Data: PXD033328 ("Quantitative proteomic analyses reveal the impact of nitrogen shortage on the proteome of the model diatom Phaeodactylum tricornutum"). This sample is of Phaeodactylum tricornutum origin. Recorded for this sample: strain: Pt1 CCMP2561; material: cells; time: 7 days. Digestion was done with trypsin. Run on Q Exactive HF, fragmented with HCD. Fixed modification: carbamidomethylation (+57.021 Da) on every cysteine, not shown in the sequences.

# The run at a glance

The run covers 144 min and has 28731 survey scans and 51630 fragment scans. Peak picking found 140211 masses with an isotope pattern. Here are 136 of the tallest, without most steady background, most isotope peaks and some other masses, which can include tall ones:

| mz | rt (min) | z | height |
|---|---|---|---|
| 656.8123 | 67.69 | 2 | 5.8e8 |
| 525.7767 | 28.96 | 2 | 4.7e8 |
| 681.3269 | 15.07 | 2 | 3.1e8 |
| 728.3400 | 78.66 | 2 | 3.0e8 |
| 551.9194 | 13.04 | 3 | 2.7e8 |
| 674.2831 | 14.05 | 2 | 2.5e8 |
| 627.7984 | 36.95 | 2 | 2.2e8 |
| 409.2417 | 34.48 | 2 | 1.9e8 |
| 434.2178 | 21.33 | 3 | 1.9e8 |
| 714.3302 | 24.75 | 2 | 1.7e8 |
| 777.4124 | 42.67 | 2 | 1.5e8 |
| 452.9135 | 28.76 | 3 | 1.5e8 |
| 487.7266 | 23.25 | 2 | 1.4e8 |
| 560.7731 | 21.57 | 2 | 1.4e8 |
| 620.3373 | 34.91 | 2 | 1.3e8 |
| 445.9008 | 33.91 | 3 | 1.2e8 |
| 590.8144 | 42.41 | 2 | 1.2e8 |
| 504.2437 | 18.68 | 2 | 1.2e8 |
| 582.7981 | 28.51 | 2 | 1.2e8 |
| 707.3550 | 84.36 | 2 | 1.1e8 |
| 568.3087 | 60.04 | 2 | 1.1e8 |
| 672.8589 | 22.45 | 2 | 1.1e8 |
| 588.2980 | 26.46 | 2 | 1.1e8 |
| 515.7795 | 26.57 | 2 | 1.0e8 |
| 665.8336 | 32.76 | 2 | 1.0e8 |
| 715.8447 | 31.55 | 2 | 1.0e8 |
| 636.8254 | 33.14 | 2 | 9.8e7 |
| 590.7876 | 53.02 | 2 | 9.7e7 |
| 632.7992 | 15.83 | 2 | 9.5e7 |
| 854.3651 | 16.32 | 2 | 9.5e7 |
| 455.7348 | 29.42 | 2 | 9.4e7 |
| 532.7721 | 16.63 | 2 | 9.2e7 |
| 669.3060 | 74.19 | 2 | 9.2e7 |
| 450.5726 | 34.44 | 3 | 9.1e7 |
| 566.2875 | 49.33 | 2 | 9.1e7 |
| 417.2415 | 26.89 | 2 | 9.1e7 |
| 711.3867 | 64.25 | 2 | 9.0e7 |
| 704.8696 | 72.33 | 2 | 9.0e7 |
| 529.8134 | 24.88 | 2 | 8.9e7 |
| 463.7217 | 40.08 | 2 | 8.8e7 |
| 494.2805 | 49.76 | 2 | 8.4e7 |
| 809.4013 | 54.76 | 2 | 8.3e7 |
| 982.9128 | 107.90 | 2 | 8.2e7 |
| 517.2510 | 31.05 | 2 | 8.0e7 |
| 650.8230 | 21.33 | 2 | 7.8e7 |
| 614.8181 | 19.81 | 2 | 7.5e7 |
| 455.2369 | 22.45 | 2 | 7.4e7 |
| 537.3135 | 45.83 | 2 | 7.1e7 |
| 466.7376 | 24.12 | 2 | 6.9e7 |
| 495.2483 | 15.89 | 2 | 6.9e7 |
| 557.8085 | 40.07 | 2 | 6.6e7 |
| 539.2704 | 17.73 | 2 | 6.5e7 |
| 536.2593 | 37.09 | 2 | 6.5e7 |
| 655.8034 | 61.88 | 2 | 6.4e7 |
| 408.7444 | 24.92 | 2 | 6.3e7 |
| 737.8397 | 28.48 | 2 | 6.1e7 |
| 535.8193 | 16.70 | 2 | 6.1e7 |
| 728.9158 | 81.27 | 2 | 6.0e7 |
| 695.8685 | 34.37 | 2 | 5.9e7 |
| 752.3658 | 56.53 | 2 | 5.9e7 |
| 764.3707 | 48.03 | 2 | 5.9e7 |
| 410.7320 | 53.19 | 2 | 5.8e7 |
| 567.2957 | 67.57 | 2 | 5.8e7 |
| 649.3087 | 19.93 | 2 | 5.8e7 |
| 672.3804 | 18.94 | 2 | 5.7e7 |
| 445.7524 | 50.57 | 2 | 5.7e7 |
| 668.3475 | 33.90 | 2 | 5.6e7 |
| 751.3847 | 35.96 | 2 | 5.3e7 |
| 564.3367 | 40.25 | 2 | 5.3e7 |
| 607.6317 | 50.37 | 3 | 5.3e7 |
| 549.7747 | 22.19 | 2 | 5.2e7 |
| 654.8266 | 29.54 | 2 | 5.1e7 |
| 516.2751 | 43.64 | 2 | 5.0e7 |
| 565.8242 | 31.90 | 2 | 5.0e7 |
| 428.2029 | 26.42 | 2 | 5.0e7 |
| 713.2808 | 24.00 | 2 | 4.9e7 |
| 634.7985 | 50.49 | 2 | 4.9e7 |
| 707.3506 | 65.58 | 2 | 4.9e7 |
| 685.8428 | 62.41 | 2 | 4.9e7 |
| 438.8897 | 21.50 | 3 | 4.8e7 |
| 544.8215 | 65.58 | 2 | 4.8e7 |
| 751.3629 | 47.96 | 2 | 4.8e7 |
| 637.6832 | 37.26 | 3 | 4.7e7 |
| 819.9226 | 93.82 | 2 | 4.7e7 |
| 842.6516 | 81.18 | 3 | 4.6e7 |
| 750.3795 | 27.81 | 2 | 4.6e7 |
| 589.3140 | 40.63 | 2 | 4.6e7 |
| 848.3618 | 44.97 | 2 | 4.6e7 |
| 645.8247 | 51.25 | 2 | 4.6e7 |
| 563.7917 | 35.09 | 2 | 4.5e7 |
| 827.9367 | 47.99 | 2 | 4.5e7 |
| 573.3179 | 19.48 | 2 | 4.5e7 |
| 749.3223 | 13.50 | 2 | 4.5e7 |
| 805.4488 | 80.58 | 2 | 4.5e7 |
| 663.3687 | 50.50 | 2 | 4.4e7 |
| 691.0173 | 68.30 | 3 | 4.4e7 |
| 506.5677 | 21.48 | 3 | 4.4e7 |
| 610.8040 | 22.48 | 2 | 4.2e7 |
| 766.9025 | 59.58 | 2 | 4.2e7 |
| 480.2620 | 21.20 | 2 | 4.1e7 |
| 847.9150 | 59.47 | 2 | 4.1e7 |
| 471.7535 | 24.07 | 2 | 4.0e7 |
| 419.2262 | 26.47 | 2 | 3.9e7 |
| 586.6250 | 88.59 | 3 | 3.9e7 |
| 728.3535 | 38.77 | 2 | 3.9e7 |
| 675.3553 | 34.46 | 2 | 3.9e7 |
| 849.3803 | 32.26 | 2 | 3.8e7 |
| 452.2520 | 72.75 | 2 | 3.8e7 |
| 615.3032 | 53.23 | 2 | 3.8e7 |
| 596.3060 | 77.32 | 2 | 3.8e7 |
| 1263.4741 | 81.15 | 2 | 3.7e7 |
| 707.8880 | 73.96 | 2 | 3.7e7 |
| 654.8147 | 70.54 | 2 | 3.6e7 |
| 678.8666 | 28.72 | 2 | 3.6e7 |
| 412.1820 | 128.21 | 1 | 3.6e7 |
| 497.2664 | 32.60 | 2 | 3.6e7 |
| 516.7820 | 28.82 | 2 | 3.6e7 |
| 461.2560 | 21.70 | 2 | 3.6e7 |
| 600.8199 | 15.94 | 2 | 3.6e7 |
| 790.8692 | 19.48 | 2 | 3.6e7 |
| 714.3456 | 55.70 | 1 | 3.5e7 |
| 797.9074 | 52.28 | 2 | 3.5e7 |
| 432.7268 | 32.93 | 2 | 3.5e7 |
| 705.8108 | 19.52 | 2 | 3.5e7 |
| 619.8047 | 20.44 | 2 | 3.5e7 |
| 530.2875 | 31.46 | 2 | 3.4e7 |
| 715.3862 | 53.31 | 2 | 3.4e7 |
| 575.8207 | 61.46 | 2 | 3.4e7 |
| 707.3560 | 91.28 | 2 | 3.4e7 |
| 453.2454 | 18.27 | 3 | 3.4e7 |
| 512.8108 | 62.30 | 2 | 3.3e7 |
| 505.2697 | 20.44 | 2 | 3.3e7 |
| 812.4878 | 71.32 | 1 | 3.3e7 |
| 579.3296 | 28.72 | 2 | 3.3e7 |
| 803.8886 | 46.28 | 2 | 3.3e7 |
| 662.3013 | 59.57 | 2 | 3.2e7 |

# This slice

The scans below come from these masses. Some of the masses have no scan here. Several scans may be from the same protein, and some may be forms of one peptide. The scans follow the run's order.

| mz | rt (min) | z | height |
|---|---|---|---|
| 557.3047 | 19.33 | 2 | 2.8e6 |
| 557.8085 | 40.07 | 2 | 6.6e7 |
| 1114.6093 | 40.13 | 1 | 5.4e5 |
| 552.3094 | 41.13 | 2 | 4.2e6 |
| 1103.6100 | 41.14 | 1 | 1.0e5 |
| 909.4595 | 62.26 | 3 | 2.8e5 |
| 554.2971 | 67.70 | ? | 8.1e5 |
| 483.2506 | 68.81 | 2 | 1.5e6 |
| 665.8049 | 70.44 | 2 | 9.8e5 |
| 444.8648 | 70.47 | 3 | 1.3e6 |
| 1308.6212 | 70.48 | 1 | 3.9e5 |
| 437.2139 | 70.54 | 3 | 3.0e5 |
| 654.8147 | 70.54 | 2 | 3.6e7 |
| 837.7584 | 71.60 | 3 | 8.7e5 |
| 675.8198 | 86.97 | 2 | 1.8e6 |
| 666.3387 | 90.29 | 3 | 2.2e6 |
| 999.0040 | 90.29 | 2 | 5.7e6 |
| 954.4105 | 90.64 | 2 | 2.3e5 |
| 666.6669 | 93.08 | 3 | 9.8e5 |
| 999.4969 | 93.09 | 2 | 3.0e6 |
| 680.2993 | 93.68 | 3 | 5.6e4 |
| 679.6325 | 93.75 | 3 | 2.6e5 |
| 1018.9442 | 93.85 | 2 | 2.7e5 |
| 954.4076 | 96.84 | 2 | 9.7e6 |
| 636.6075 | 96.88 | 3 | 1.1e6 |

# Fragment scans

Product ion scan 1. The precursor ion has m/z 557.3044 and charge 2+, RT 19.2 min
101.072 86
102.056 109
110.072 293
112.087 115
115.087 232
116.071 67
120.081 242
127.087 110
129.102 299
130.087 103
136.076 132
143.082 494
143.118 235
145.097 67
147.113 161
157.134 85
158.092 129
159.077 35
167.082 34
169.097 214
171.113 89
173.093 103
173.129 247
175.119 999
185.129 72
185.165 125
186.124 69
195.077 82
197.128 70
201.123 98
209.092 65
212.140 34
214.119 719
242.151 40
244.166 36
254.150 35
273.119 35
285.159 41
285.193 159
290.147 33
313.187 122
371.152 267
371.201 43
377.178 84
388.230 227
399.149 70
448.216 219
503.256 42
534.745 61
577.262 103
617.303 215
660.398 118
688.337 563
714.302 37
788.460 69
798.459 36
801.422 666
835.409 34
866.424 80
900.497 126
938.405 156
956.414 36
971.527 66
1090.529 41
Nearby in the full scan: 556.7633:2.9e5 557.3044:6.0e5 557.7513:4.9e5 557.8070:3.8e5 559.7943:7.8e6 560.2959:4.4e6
Plausible peptides: {"AAAVLANDNVR": 0.99}
Matched peaks: imm(R-NH3) = 112.09, a2 = 115.09, b2 = 143.08, int AV-CO = 143.12, int LA-CO = 157.13, y1-NH3 = 158.09, int AV = 171.11, y1 = 175.12, int LA = 185.13, a3 = 186.12, b3 = 214.12, int AAV = 242.15, a4 = 285.19, b4 = 313.19, y3-NH3 = 371.20, y3 = 388.23, y4 = 503.26, y5 = 617.30, y6 = 688.34, y7 = 801.42, y8 = 900.50, y9 = 971.53

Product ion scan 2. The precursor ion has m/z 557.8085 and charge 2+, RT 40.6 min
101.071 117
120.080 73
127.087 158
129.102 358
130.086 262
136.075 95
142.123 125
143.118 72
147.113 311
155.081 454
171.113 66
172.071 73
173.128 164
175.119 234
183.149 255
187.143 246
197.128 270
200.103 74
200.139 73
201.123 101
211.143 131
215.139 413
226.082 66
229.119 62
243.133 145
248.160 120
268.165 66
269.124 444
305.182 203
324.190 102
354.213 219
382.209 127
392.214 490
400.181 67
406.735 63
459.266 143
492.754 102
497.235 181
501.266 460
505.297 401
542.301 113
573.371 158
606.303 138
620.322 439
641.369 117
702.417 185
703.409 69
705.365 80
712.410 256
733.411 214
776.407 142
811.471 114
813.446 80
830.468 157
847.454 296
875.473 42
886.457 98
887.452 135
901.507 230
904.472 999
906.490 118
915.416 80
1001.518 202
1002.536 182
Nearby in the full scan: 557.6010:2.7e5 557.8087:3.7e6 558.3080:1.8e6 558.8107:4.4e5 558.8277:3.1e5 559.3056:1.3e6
Plausible peptides: {"LPGNIDLSGTK": 0.99}
Matched peaks: int PG-CO = 127.09, y1-H2O = 129.10, y1-NH3 = 130.09, y1 = 147.11, int PG = 155.08, int GN = 172.07, int LS-CO = 173.13, a2 = 183.15, int LS = 201.12, b2 = 211.14, int ID = 229.12, y2 = 248.16, b3 = 268.17, int PGN = 269.12, y3 = 305.18, a4 = 354.21, b4 = 382.21, y4 = 392.21, int GNID = 400.18, y10-NH3++ = 492.75, int PGNID = 497.24, y10++ = 501.27, y5 = 505.30, y6 = 620.32, y7 = 733.41, y8 = 847.45, y9-H2O = 886.46, y9-NH3 = 887.45, y9 = 904.47, y10 = 1001.52

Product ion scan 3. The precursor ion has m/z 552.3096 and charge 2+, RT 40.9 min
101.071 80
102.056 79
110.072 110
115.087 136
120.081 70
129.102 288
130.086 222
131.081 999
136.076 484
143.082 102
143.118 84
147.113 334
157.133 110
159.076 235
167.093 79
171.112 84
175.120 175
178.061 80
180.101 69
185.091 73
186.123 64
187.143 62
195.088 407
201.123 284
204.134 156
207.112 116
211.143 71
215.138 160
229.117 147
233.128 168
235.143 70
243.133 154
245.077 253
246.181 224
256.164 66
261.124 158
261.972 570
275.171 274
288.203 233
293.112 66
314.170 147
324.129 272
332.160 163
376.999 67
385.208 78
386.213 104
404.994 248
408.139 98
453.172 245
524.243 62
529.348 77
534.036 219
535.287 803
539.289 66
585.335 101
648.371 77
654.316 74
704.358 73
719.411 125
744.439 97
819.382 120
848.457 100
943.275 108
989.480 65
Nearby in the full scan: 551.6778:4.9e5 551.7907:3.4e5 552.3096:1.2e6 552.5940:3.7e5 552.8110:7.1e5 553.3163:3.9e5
Plausible peptides: {"AAIEAIPYAGK": 0.99}
Matched peaks: imm(E) = 102.06, a2 = 115.09, y1-H2O = 129.10, y1-NH3 = 130.09, imm(Y) = 136.08, b2 = 143.08, y1 = 147.11, y2-H2O = 186.12, y2 = 204.13, b3 = 256.16, y3 = 275.17, int AIE = 314.17, int PYA = 332.16, b4 = 385.21, y5 = 535.29, y6 = 648.37, y7 = 719.41, y8 = 848.46

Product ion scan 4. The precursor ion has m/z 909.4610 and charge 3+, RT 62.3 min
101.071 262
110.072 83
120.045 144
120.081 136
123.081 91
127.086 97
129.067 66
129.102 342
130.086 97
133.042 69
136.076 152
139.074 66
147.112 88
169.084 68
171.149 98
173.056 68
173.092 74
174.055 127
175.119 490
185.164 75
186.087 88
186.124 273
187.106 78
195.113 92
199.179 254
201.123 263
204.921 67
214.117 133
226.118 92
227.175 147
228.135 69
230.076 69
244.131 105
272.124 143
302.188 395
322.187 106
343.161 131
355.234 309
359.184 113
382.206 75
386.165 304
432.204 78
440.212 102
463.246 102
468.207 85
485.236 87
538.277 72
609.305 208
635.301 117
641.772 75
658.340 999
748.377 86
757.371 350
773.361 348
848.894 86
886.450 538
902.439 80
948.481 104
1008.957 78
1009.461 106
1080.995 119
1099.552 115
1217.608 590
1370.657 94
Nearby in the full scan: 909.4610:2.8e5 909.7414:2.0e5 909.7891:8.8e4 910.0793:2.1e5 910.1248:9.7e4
Plausible peptides: {"LLQVQGGAENGVDVQPGDSLLGDCKR isolated at M+1": 0.80, "LLQVQGGAEN(+0.98)GVDVQPGDSLLGDCKR": 0.05}
A deamidated peptide is hard to tell from a heavier isotope of the unmodified one.
Matched peaks for the leading candidate: imm(Q) = 101.07, imm(C(cam)) = 133.04, y1 = 175.12, int GGA = 186.09, a2 = 199.18, b2 = 227.18, int GVD = 272.12, int DVQ = 343.16, b3 = 355.23, int VQPG = 382.21, int NGVD = 386.17, int DVQP = 440.21, y3 = 463.25, y11++ = 609.31, y5 = 635.30, y6 = 748.38, y8 = 948.48, y11 = 1217.61

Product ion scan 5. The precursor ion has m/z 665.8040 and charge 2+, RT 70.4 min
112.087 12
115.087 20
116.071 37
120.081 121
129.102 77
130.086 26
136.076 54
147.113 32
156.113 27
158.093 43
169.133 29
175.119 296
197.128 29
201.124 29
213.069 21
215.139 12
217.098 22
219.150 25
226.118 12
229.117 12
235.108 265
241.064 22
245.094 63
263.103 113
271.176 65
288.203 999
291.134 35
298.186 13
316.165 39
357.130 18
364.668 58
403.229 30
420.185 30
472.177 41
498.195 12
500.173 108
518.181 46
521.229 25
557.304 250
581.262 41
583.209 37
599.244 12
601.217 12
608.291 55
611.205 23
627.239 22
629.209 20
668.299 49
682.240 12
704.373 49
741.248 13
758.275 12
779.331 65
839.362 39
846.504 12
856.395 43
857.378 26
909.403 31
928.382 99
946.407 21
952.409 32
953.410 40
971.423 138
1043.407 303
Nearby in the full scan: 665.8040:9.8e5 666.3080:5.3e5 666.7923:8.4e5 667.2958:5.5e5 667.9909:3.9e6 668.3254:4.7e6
Plausible peptides: {"DFVGGEFPGDLR, carrying a sodium ion in place of a proton (+21.982 Da) at an undetermined site": 0.90}
Matched peaks: imm(R-NH3) = 112.09, imm(F) = 120.08, y1-NH3 = 158.09, y1 = 175.12, int DL-CO = 201.12, int DL = 229.12, a2 = 235.11, b2-H2O = 245.09, b2 = 263.10, y2-NH3 = 271.18, y2 = 288.20, y3 = 403.23, y5 = 557.30, a6 = 599.24, y11++ = 608.29, b6 = 627.24, y6 = 704.37, b9 = 928.38, y9-NH3 = 952.41, b10 = 1043.41

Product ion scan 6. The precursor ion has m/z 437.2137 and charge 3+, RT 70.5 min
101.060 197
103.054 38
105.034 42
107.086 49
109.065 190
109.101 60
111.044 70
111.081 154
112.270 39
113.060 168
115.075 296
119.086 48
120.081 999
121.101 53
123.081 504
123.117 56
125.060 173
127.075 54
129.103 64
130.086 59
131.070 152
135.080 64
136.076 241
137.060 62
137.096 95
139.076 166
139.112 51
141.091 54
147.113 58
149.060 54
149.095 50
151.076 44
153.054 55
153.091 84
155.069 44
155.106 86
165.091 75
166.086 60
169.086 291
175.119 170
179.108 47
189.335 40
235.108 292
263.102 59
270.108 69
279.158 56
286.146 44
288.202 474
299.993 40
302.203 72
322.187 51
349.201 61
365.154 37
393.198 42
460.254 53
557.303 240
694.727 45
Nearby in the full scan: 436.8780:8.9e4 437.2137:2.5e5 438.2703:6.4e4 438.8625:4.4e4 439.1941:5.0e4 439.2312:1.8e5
Plausible peptides: {"DFVGGEFPGDLR isolated at M+1": 0.75, "another sequence or form": 0.25}
Matched peaks: imm(F) = 120.08, y1 = 175.12, a2 = 235.11, b2 = 263.10, int PGD = 270.11, y5++ = 279.16, y2 = 288.20, y4 = 460.25, y5 = 557.30

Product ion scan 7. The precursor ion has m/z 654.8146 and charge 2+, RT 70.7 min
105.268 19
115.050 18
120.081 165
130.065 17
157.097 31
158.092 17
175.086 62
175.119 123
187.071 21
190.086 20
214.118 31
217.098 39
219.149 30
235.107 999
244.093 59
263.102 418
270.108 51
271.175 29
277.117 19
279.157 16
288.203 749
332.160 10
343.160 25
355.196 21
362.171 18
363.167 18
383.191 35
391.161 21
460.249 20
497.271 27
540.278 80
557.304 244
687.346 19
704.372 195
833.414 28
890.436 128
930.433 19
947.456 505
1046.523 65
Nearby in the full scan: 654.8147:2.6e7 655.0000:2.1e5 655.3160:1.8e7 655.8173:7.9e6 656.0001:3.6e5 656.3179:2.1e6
Compared with scan 5, this peptide measures about 21.98 Da lighter. The peaks in common include scan 5's b2, y1, y2, y5 and y6.
Plausible peptides: {"DFVGGEFPGDLR": 0.99}
Matched peaks: int GG = 115.05, imm(F) = 120.08, int VG = 157.10, y1-NH3 = 158.09, y1 = 175.12, int GE = 187.07, int VGG = 214.12, a2 = 235.11, int GGE = 244.09, b2 = 263.10, int PGD = 270.11, y2-NH3 = 271.18, int EF = 277.12, y2 = 288.20, int VGGE = 343.16, b3 = 362.17, int PGDL = 383.19, int GGEF = 391.16, y4 = 460.25, y5-NH3 = 540.28, y5 = 557.30, y6-NH3 = 687.35, y6 = 704.37, y7 = 833.41, y8 = 890.44, y9-NH3 = 930.43, y9 = 947.46, y10 = 1046.52

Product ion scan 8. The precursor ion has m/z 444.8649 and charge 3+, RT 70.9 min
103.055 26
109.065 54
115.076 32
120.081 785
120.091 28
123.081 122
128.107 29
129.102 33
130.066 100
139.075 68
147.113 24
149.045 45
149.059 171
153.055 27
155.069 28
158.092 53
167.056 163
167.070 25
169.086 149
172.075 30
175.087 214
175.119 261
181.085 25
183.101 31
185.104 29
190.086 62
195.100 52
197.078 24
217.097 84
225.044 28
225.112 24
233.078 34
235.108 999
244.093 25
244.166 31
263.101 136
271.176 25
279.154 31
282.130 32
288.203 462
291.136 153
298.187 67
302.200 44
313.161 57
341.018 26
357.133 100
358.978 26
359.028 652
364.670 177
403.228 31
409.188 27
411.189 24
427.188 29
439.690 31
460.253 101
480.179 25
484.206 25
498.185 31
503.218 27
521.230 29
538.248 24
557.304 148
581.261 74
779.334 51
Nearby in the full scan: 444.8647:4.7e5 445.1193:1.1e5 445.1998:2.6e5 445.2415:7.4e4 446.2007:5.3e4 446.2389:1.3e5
Compared with scan 7, this peptide measures about 23.96 Da heavier. The peaks in common include that scan's b2, y1 and y2. Moved by the same mass: scan 7's y4 to 484.21, y5 to 581.26.
Plausible peptides: {"DFVGGEFPGDLR, carrying an aluminium ion in place of three protons (+23.958 Da) at an undetermined site": 0.90}
Matched peaks: imm(F) = 120.08, y1-NH3 = 158.09, y1 = 175.12, a2 = 235.11, int GGE = 244.09, b2 = 263.10, y2-NH3 = 271.18, y5-H2O++ = 282.13, y2 = 288.20, y5++ = 291.14, y6++ = 364.67, y3 = 427.19, y4 = 484.21, y5 = 581.26

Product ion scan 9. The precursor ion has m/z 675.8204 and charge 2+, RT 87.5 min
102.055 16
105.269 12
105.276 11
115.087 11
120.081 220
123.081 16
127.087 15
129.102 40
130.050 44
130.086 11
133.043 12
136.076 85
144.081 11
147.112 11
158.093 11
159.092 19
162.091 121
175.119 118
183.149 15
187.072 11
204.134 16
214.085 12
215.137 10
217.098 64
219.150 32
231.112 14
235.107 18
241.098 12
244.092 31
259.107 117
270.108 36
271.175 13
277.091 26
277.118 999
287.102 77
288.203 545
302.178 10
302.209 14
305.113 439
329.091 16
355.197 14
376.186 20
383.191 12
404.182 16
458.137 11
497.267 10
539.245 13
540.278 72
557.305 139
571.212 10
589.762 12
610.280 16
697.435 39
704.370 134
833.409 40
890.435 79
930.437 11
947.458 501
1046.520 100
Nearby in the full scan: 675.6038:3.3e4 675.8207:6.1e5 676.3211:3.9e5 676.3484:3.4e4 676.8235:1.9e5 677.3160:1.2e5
Against scan 7, this peptide measures about 42.01 Da heavier. Shared peaks include scan 7's y1, y2, y5, y6, y7, y8, y9 and y10. Shifted by that mass: that scan's b2 to 305.11, b3 to 404.18.
Plausible peptides: {"(+42.01)-DFVGGEFPGDLR": 0.80, "another sequence or form": 0.20}
Matched peaks: imm(E) = 102.06, imm(F) = 120.08, a1 = 130.05, y1-NH3 = 158.09, y1 = 175.12, int GE = 187.07, int GGE = 244.09, int PGD = 270.11, y2-NH3 = 271.18, a2 = 277.12, b2-H2O = 287.10, y2 = 288.20, b2 = 305.11, a3 = 376.19, int PGDL = 383.19, b3 = 404.18, y5-NH3 = 540.28, y5 = 557.31, y6 = 704.37, y7 = 833.41, y8 = 890.44, y9-NH3 = 930.44, y9 = 947.46, y10 = 1046.52

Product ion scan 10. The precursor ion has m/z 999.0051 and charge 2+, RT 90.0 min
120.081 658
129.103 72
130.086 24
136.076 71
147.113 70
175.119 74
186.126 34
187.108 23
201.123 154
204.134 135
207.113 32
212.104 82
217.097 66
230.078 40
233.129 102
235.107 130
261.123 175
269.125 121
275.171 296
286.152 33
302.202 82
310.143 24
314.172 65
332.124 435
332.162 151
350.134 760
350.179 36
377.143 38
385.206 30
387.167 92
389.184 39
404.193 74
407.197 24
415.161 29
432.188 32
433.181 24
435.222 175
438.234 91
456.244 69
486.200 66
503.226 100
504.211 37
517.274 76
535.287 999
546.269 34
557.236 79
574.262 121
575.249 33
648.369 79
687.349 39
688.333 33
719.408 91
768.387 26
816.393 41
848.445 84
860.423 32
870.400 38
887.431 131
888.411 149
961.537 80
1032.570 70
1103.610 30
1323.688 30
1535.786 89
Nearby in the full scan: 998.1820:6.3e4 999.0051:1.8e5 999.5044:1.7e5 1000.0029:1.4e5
Relative to scan 3, the neutral mass is about 893.39 Da heavier. Shared peaks include that scan's y1, y2, y3, y5, y6, y7 and y8.
Plausible peptides: {"FSDIPNGYAAIEAIPYAGK": 0.99}
Matched peaks: imm(F) = 120.08, y1-H2O = 129.10, y1-NH3 = 130.09, imm(Y) = 136.08, y1 = 147.11, y2-H2O = 186.13, y2-NH3 = 187.11, y2 = 204.13, a2 = 207.11, int PN = 212.10, b2-H2O = 217.10, int PY-CO = 233.13, b2 = 235.11, int PY = 261.12, int PNG = 269.13, y3 = 275.17, int AIE = 314.17, b3-H2O = 332.12, int PYA = 332.16, b3 = 350.13, int AAIE = 385.21, int PYAG = 389.18, int PNGY = 432.19, y4 = 438.23, int PNGYA = 503.23, y5 = 535.29, int PNGYAA = 574.26, y6 = 648.37, y7 = 719.41, y8 = 848.45, y9 = 961.54, y10 = 1032.57, y11 = 1103.61, y13 = 1323.69

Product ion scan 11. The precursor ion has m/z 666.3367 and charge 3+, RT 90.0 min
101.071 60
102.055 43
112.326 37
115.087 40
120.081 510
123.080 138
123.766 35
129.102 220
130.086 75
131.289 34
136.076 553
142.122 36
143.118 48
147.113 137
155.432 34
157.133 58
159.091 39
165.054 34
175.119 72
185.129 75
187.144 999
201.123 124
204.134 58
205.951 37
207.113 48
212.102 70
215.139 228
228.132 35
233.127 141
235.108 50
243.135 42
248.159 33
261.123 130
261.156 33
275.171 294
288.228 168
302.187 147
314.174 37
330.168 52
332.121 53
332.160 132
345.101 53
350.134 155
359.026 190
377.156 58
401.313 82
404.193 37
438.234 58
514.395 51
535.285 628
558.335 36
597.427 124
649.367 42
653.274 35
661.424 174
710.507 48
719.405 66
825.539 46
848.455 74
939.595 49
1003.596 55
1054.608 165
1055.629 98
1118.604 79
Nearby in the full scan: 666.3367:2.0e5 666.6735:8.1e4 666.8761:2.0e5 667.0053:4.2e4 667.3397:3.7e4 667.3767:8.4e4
Same neutral mass as scan 10, at another charge and at about the same time. Recurring here: that scan's b3, y1, y2, y3, y4, y5, y7 and y8.
Plausible peptides: {"FSDIPNGYAAIEAIPYAGK": 0.99}
Matched peaks: imm(E) = 102.06, imm(F) = 120.08, y1-H2O = 129.10, y1-NH3 = 130.09, imm(Y) = 136.08, y1 = 147.11, y2 = 204.13, a2 = 207.11, b2 = 235.11, y3 = 275.17, b3-H2O = 332.12, int PYA = 332.16, b3 = 350.13, y4 = 438.23, y5 = 535.29, y7 = 719.41, y8 = 848.46

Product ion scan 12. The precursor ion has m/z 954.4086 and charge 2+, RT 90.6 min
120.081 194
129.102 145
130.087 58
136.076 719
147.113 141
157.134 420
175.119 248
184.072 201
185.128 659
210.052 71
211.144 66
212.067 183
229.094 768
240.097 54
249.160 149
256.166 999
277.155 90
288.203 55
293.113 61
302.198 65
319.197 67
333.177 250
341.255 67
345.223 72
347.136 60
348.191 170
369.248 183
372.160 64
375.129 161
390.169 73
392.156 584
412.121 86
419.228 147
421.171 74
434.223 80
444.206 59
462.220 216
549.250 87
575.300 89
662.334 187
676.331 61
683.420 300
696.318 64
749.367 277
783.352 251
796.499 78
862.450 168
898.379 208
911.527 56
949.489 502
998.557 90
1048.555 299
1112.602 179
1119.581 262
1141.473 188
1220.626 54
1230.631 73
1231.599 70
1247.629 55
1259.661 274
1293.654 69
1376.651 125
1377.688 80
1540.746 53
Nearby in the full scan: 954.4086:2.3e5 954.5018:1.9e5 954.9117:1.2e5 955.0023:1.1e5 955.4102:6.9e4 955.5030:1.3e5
Plausible peptides: {"NNYIDFGWDSFDDATK": 0.99}
Matched peaks: imm(F) = 120.08, y1-H2O = 129.10, y1-NH3 = 130.09, imm(Y) = 136.08, y1 = 147.11, b2-NH3 = 212.07, b2 = 229.09, y3 = 319.20, b3-NH3 = 375.13, b3 = 392.16, y4 = 434.22, y5 = 549.25, y6 = 696.32, y7 = 783.35, y8 = 898.38, y10 = 1141.47
Likely co-fragmented peptide: AIALYEQAVSLSSLEGEK [z=2] - b2 = 185.13, b3 = 256.17, y3 = 333.18, b4 = 369.25, y4 = 462.22, y5 = 575.30, y6 = 662.33, y7 = 749.37, y8 = 862.45, y10 = 1048.56, y11 = 1119.58

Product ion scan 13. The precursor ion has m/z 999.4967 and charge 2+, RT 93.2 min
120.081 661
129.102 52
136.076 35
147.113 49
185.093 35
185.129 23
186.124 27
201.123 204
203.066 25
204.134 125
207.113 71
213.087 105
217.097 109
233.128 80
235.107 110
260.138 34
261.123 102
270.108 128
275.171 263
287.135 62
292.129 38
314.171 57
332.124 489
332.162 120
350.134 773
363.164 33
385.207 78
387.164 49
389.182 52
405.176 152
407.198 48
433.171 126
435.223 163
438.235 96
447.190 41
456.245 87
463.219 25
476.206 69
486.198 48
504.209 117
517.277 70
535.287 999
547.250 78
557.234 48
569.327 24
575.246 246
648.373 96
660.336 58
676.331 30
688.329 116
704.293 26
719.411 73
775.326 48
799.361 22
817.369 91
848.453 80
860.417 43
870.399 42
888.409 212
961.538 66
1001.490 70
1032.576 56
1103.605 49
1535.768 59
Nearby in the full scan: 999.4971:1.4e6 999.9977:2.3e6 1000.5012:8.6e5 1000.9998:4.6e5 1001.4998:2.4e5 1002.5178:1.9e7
Compared with scan 10, this peptide measures about 0.98 Da heavier. Shared peaks include scan 10's y4, y5, y6, y7, y8, y9, y10 and y11.
Plausible peptides: {"FSDIPN(+0.98)GYAAIEAIPYAGK": 0.95}
Matched peaks: imm(F) = 120.08, y1-H2O = 129.10, imm(Y) = 136.08, y1 = 147.11, int PN(+0.98)-CO = 185.09, int AI = 185.13, y2-H2O = 186.12, int SD = 203.07, y2 = 204.13, a2 = 207.11, int PN(+0.98) = 213.09, b2-H2O = 217.10, int PY-CO = 233.13, b2 = 235.11, int PY = 261.12, int PN(+0.98)G = 270.11, y3 = 275.17, int GYA = 292.13, int AIE = 314.17, b3-H2O = 332.12, int PYA = 332.16, b3 = 350.13, int GYAA = 363.16, int AAIE = 385.21, int PYAG = 389.18, int PN(+0.98)GY = 433.17, a4 = 435.22, y4 = 438.24, b4 = 463.22, int PN(+0.98)GYA = 504.21, y5 = 535.29, int PN(+0.98)GYAA = 575.25, y6 = 648.37, y7 = 719.41, y8 = 848.45, y9 = 961.54, y10 = 1032.58, y11 = 1103.61, y15 = 1535.77

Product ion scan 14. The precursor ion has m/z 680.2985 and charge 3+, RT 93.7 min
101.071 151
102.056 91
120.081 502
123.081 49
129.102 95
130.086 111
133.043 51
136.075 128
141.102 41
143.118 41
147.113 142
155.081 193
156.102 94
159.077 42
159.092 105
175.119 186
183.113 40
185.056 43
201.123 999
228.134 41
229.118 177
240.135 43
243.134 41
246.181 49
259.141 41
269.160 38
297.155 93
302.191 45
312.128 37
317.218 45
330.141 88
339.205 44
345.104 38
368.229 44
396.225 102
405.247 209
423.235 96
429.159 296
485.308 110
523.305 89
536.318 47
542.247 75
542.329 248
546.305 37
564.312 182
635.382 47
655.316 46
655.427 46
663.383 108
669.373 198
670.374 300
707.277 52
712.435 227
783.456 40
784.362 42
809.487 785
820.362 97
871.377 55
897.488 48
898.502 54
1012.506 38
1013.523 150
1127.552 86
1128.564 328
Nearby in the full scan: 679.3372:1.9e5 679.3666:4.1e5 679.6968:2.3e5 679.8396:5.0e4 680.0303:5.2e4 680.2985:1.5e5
Plausible peptides: {"DACAEAVVQCLINEECR isolated at M+2": 0.40, "another sequence or form": 0.60}
Matched peaks: imm(Q) = 101.07, imm(E) = 102.06, imm(C(cam)) = 133.04, a2 = 159.08, y1 = 175.12, y5 = 707.28, y6 = 820.36

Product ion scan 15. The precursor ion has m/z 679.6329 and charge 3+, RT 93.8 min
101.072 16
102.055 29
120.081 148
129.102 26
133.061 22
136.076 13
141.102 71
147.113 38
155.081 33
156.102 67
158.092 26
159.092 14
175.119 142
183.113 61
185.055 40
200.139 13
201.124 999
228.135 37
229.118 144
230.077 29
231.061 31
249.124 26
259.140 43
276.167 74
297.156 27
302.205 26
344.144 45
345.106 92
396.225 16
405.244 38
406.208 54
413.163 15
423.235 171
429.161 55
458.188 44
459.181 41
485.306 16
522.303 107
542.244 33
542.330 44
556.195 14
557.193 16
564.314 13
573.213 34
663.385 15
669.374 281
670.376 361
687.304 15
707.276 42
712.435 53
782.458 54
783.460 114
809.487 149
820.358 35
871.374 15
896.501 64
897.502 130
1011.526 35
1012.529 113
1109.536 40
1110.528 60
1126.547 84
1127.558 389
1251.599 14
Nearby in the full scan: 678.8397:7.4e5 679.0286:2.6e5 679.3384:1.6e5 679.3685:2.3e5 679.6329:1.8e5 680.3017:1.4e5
Plausible peptides: {"DACAEAVVQCLINEECR": 0.60, "another sequence or form": 0.40}
Matched peaks: imm(Q) = 101.07, imm(E) = 102.06, y1-NH3 = 158.09, y1 = 175.12, y5 = 707.28, y6 = 820.36
Likely co-fragmented peptide: NSQPTDDLLEIPGIGPAAVK [z=3] - y1 = 147.11, y5 = 485.31, y6 = 542.33, y8 = 712.44, y9 = 809.49, b8 = 871.37

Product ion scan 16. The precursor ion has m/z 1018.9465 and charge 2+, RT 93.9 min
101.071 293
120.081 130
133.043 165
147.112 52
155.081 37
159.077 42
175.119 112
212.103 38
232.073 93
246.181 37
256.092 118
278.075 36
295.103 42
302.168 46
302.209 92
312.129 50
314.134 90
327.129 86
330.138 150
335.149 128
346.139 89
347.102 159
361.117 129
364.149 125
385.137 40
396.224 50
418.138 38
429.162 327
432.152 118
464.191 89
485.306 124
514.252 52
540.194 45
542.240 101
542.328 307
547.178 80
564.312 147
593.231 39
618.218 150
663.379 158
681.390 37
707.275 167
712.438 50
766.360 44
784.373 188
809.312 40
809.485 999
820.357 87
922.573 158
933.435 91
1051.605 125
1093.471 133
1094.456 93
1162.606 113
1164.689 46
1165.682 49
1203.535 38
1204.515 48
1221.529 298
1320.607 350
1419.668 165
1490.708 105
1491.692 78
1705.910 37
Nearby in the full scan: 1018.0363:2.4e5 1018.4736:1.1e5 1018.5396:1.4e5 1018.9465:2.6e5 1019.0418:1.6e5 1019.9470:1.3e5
Plausible peptides: {"DACAEAVVQCLINEECR": 0.99}
Matched peaks: imm(Q) = 101.07, imm(C(cam)) = 133.04, a2 = 159.08, y1 = 175.12, y2 = 335.15, b3 = 347.10, int CAE = 361.12, b4 = 418.14, int ACAE = 432.15, y3 = 464.19, b5 = 547.18, y4 = 593.23, b6 = 618.22, y5 = 707.28, y6 = 820.36, y7 = 933.44, y8 = 1093.47, y9-H2O = 1203.54, y9-NH3 = 1204.52, y9 = 1221.53, y10 = 1320.61, y11 = 1419.67, y12 = 1490.71
Likely co-fragmented peptide: NSQPTDDLLEIPGIGPAAVK [z=2] - y1 = 147.11, y2 = 246.18, b3 = 330.14, y5 = 485.31, y6 = 542.33, y8 = 712.44, y9 = 809.49, y10 = 922.57, y11 = 1051.61, y12 = 1164.69

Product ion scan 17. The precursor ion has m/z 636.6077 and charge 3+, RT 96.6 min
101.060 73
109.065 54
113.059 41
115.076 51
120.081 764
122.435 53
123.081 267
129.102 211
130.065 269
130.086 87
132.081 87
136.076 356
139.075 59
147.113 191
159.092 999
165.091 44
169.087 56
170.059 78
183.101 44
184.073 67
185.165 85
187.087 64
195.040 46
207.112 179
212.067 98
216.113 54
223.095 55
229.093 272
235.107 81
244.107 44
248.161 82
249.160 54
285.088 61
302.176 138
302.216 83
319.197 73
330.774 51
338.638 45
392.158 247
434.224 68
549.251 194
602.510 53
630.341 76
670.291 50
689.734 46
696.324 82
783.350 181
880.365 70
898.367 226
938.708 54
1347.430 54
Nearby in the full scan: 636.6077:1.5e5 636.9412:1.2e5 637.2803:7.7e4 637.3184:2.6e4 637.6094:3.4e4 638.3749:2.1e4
Same neutral mass as scan 12, at another charge, but 6 min later. Recurring here: that scan's b2, b3, y1, y3, y4, y5, y6 and y7.
Plausible peptides: {"NNYIDFGWDSFDDATK": 0.99}
Matched peaks: imm(F) = 120.08, y1-H2O = 129.10, y1-NH3 = 130.09, imm(Y) = 136.08, y1 = 147.11, imm(W) = 159.09, int SF-CO = 207.11, b2-NH3 = 212.07, int GW-CO = 216.11, b2 = 229.09, int SF = 235.11, int GW = 244.11, y2 = 248.16, y3 = 319.20, b3 = 392.16, y4 = 434.22, y5 = 549.25, y6 = 696.32, y7 = 783.35, y8-H2O = 880.37

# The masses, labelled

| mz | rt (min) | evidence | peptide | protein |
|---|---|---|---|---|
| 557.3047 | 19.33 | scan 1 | AAAVLANDNVR | Nucleoside-diphosphate-sugar epimerases-like protein (B7GAK9) |
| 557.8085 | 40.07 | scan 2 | LPGNIDLSGTK | Lhcf9 |
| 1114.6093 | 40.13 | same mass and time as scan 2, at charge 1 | LPGNIDLSGTK | Lhcf9 |
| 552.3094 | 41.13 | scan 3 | AAIEAIPYAGK | Lhcf9 |
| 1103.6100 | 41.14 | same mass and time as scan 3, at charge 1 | AAIEAIPYAGK | Lhcf9 |
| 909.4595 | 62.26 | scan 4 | LLQVQGGAENGVDVQPGDSLLGDCKR isolated at M+1 (uncertain) | Nucleoside-diphosphate-sugar epimerases-like protein (B7GAK9) |
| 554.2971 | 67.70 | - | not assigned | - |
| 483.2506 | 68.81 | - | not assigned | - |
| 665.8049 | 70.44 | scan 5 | DFVGGEFPGDLR with a sodium ion in place of a proton (+21.982 Da); the site is not settled | Lhcf9 |
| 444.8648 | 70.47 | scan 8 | DFVGGEFPGDLR + an aluminium ion in place of three protons (+23.958 Da) (site open) | Lhcf9 |
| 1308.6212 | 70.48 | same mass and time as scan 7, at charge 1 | DFVGGEFPGDLR | Lhcf9 |
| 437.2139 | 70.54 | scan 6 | DFVGGEFPGDLR isolated at M+1 (uncertain) | Lhcf9, if the peptide is right |
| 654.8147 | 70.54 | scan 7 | DFVGGEFPGDLR | Lhcf9 |
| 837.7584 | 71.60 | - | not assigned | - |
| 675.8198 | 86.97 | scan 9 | (+42.01)-DFVGGEFPGDLR (uncertain) | Lhcf9, if the peptide is right |
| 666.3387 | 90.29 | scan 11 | FSDIPNGYAAIEAIPYAGK | Lhcf9 |
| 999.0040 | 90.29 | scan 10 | FSDIPNGYAAIEAIPYAGK | Lhcf9 |
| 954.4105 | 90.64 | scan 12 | NNYIDFGWDSFDDATK | Lhcf9 |
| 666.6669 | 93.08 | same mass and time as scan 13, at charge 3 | FSDIPN(+0.98)GYAAIEAIPYAGK | Lhcf9 |
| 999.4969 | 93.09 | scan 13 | FSDIPN(+0.98)GYAAIEAIPYAGK | Lhcf9 |
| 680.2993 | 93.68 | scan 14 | DACAEAVVQCLINEECR isolated at M+2 (only a guess) | Nucleoside-diphosphate-sugar epimerases-like protein (B7GAK9), if the peptide is right |
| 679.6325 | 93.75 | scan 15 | DACAEAVVQCLINEECR (uncertain) | Nucleoside-diphosphate-sugar epimerases-like protein (B7GAK9), if the peptide is right |
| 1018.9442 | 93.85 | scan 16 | DACAEAVVQCLINEECR | Nucleoside-diphosphate-sugar epimerases-like protein (B7GAK9) |
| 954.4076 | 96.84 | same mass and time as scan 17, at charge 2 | NNYIDFGWDSFDDATK | Lhcf9 |
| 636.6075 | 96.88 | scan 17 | NNYIDFGWDSFDDATK | Lhcf9 |

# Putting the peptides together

- Scans 1, 4 and 16: 3 peptides of Nucleoside-diphosphate-sugar epimerases-like protein (PHATRDRAFT_49437, B7GAK9). These scans cover residues 93-103 and 238-280 of its 308 residues. Scans 14 and 15 may belong here too.
- Scans 2, 3, 5, 7, 8, 10, 11, 12, 13 and 17: 5 peptides of Protein fucoxanthin chlorophyll a/c protein (Lhcf9, B7G955). These scans cover residues 90-119 and 136-163 of its 205 residues. Scans 6 and 9 may belong here too.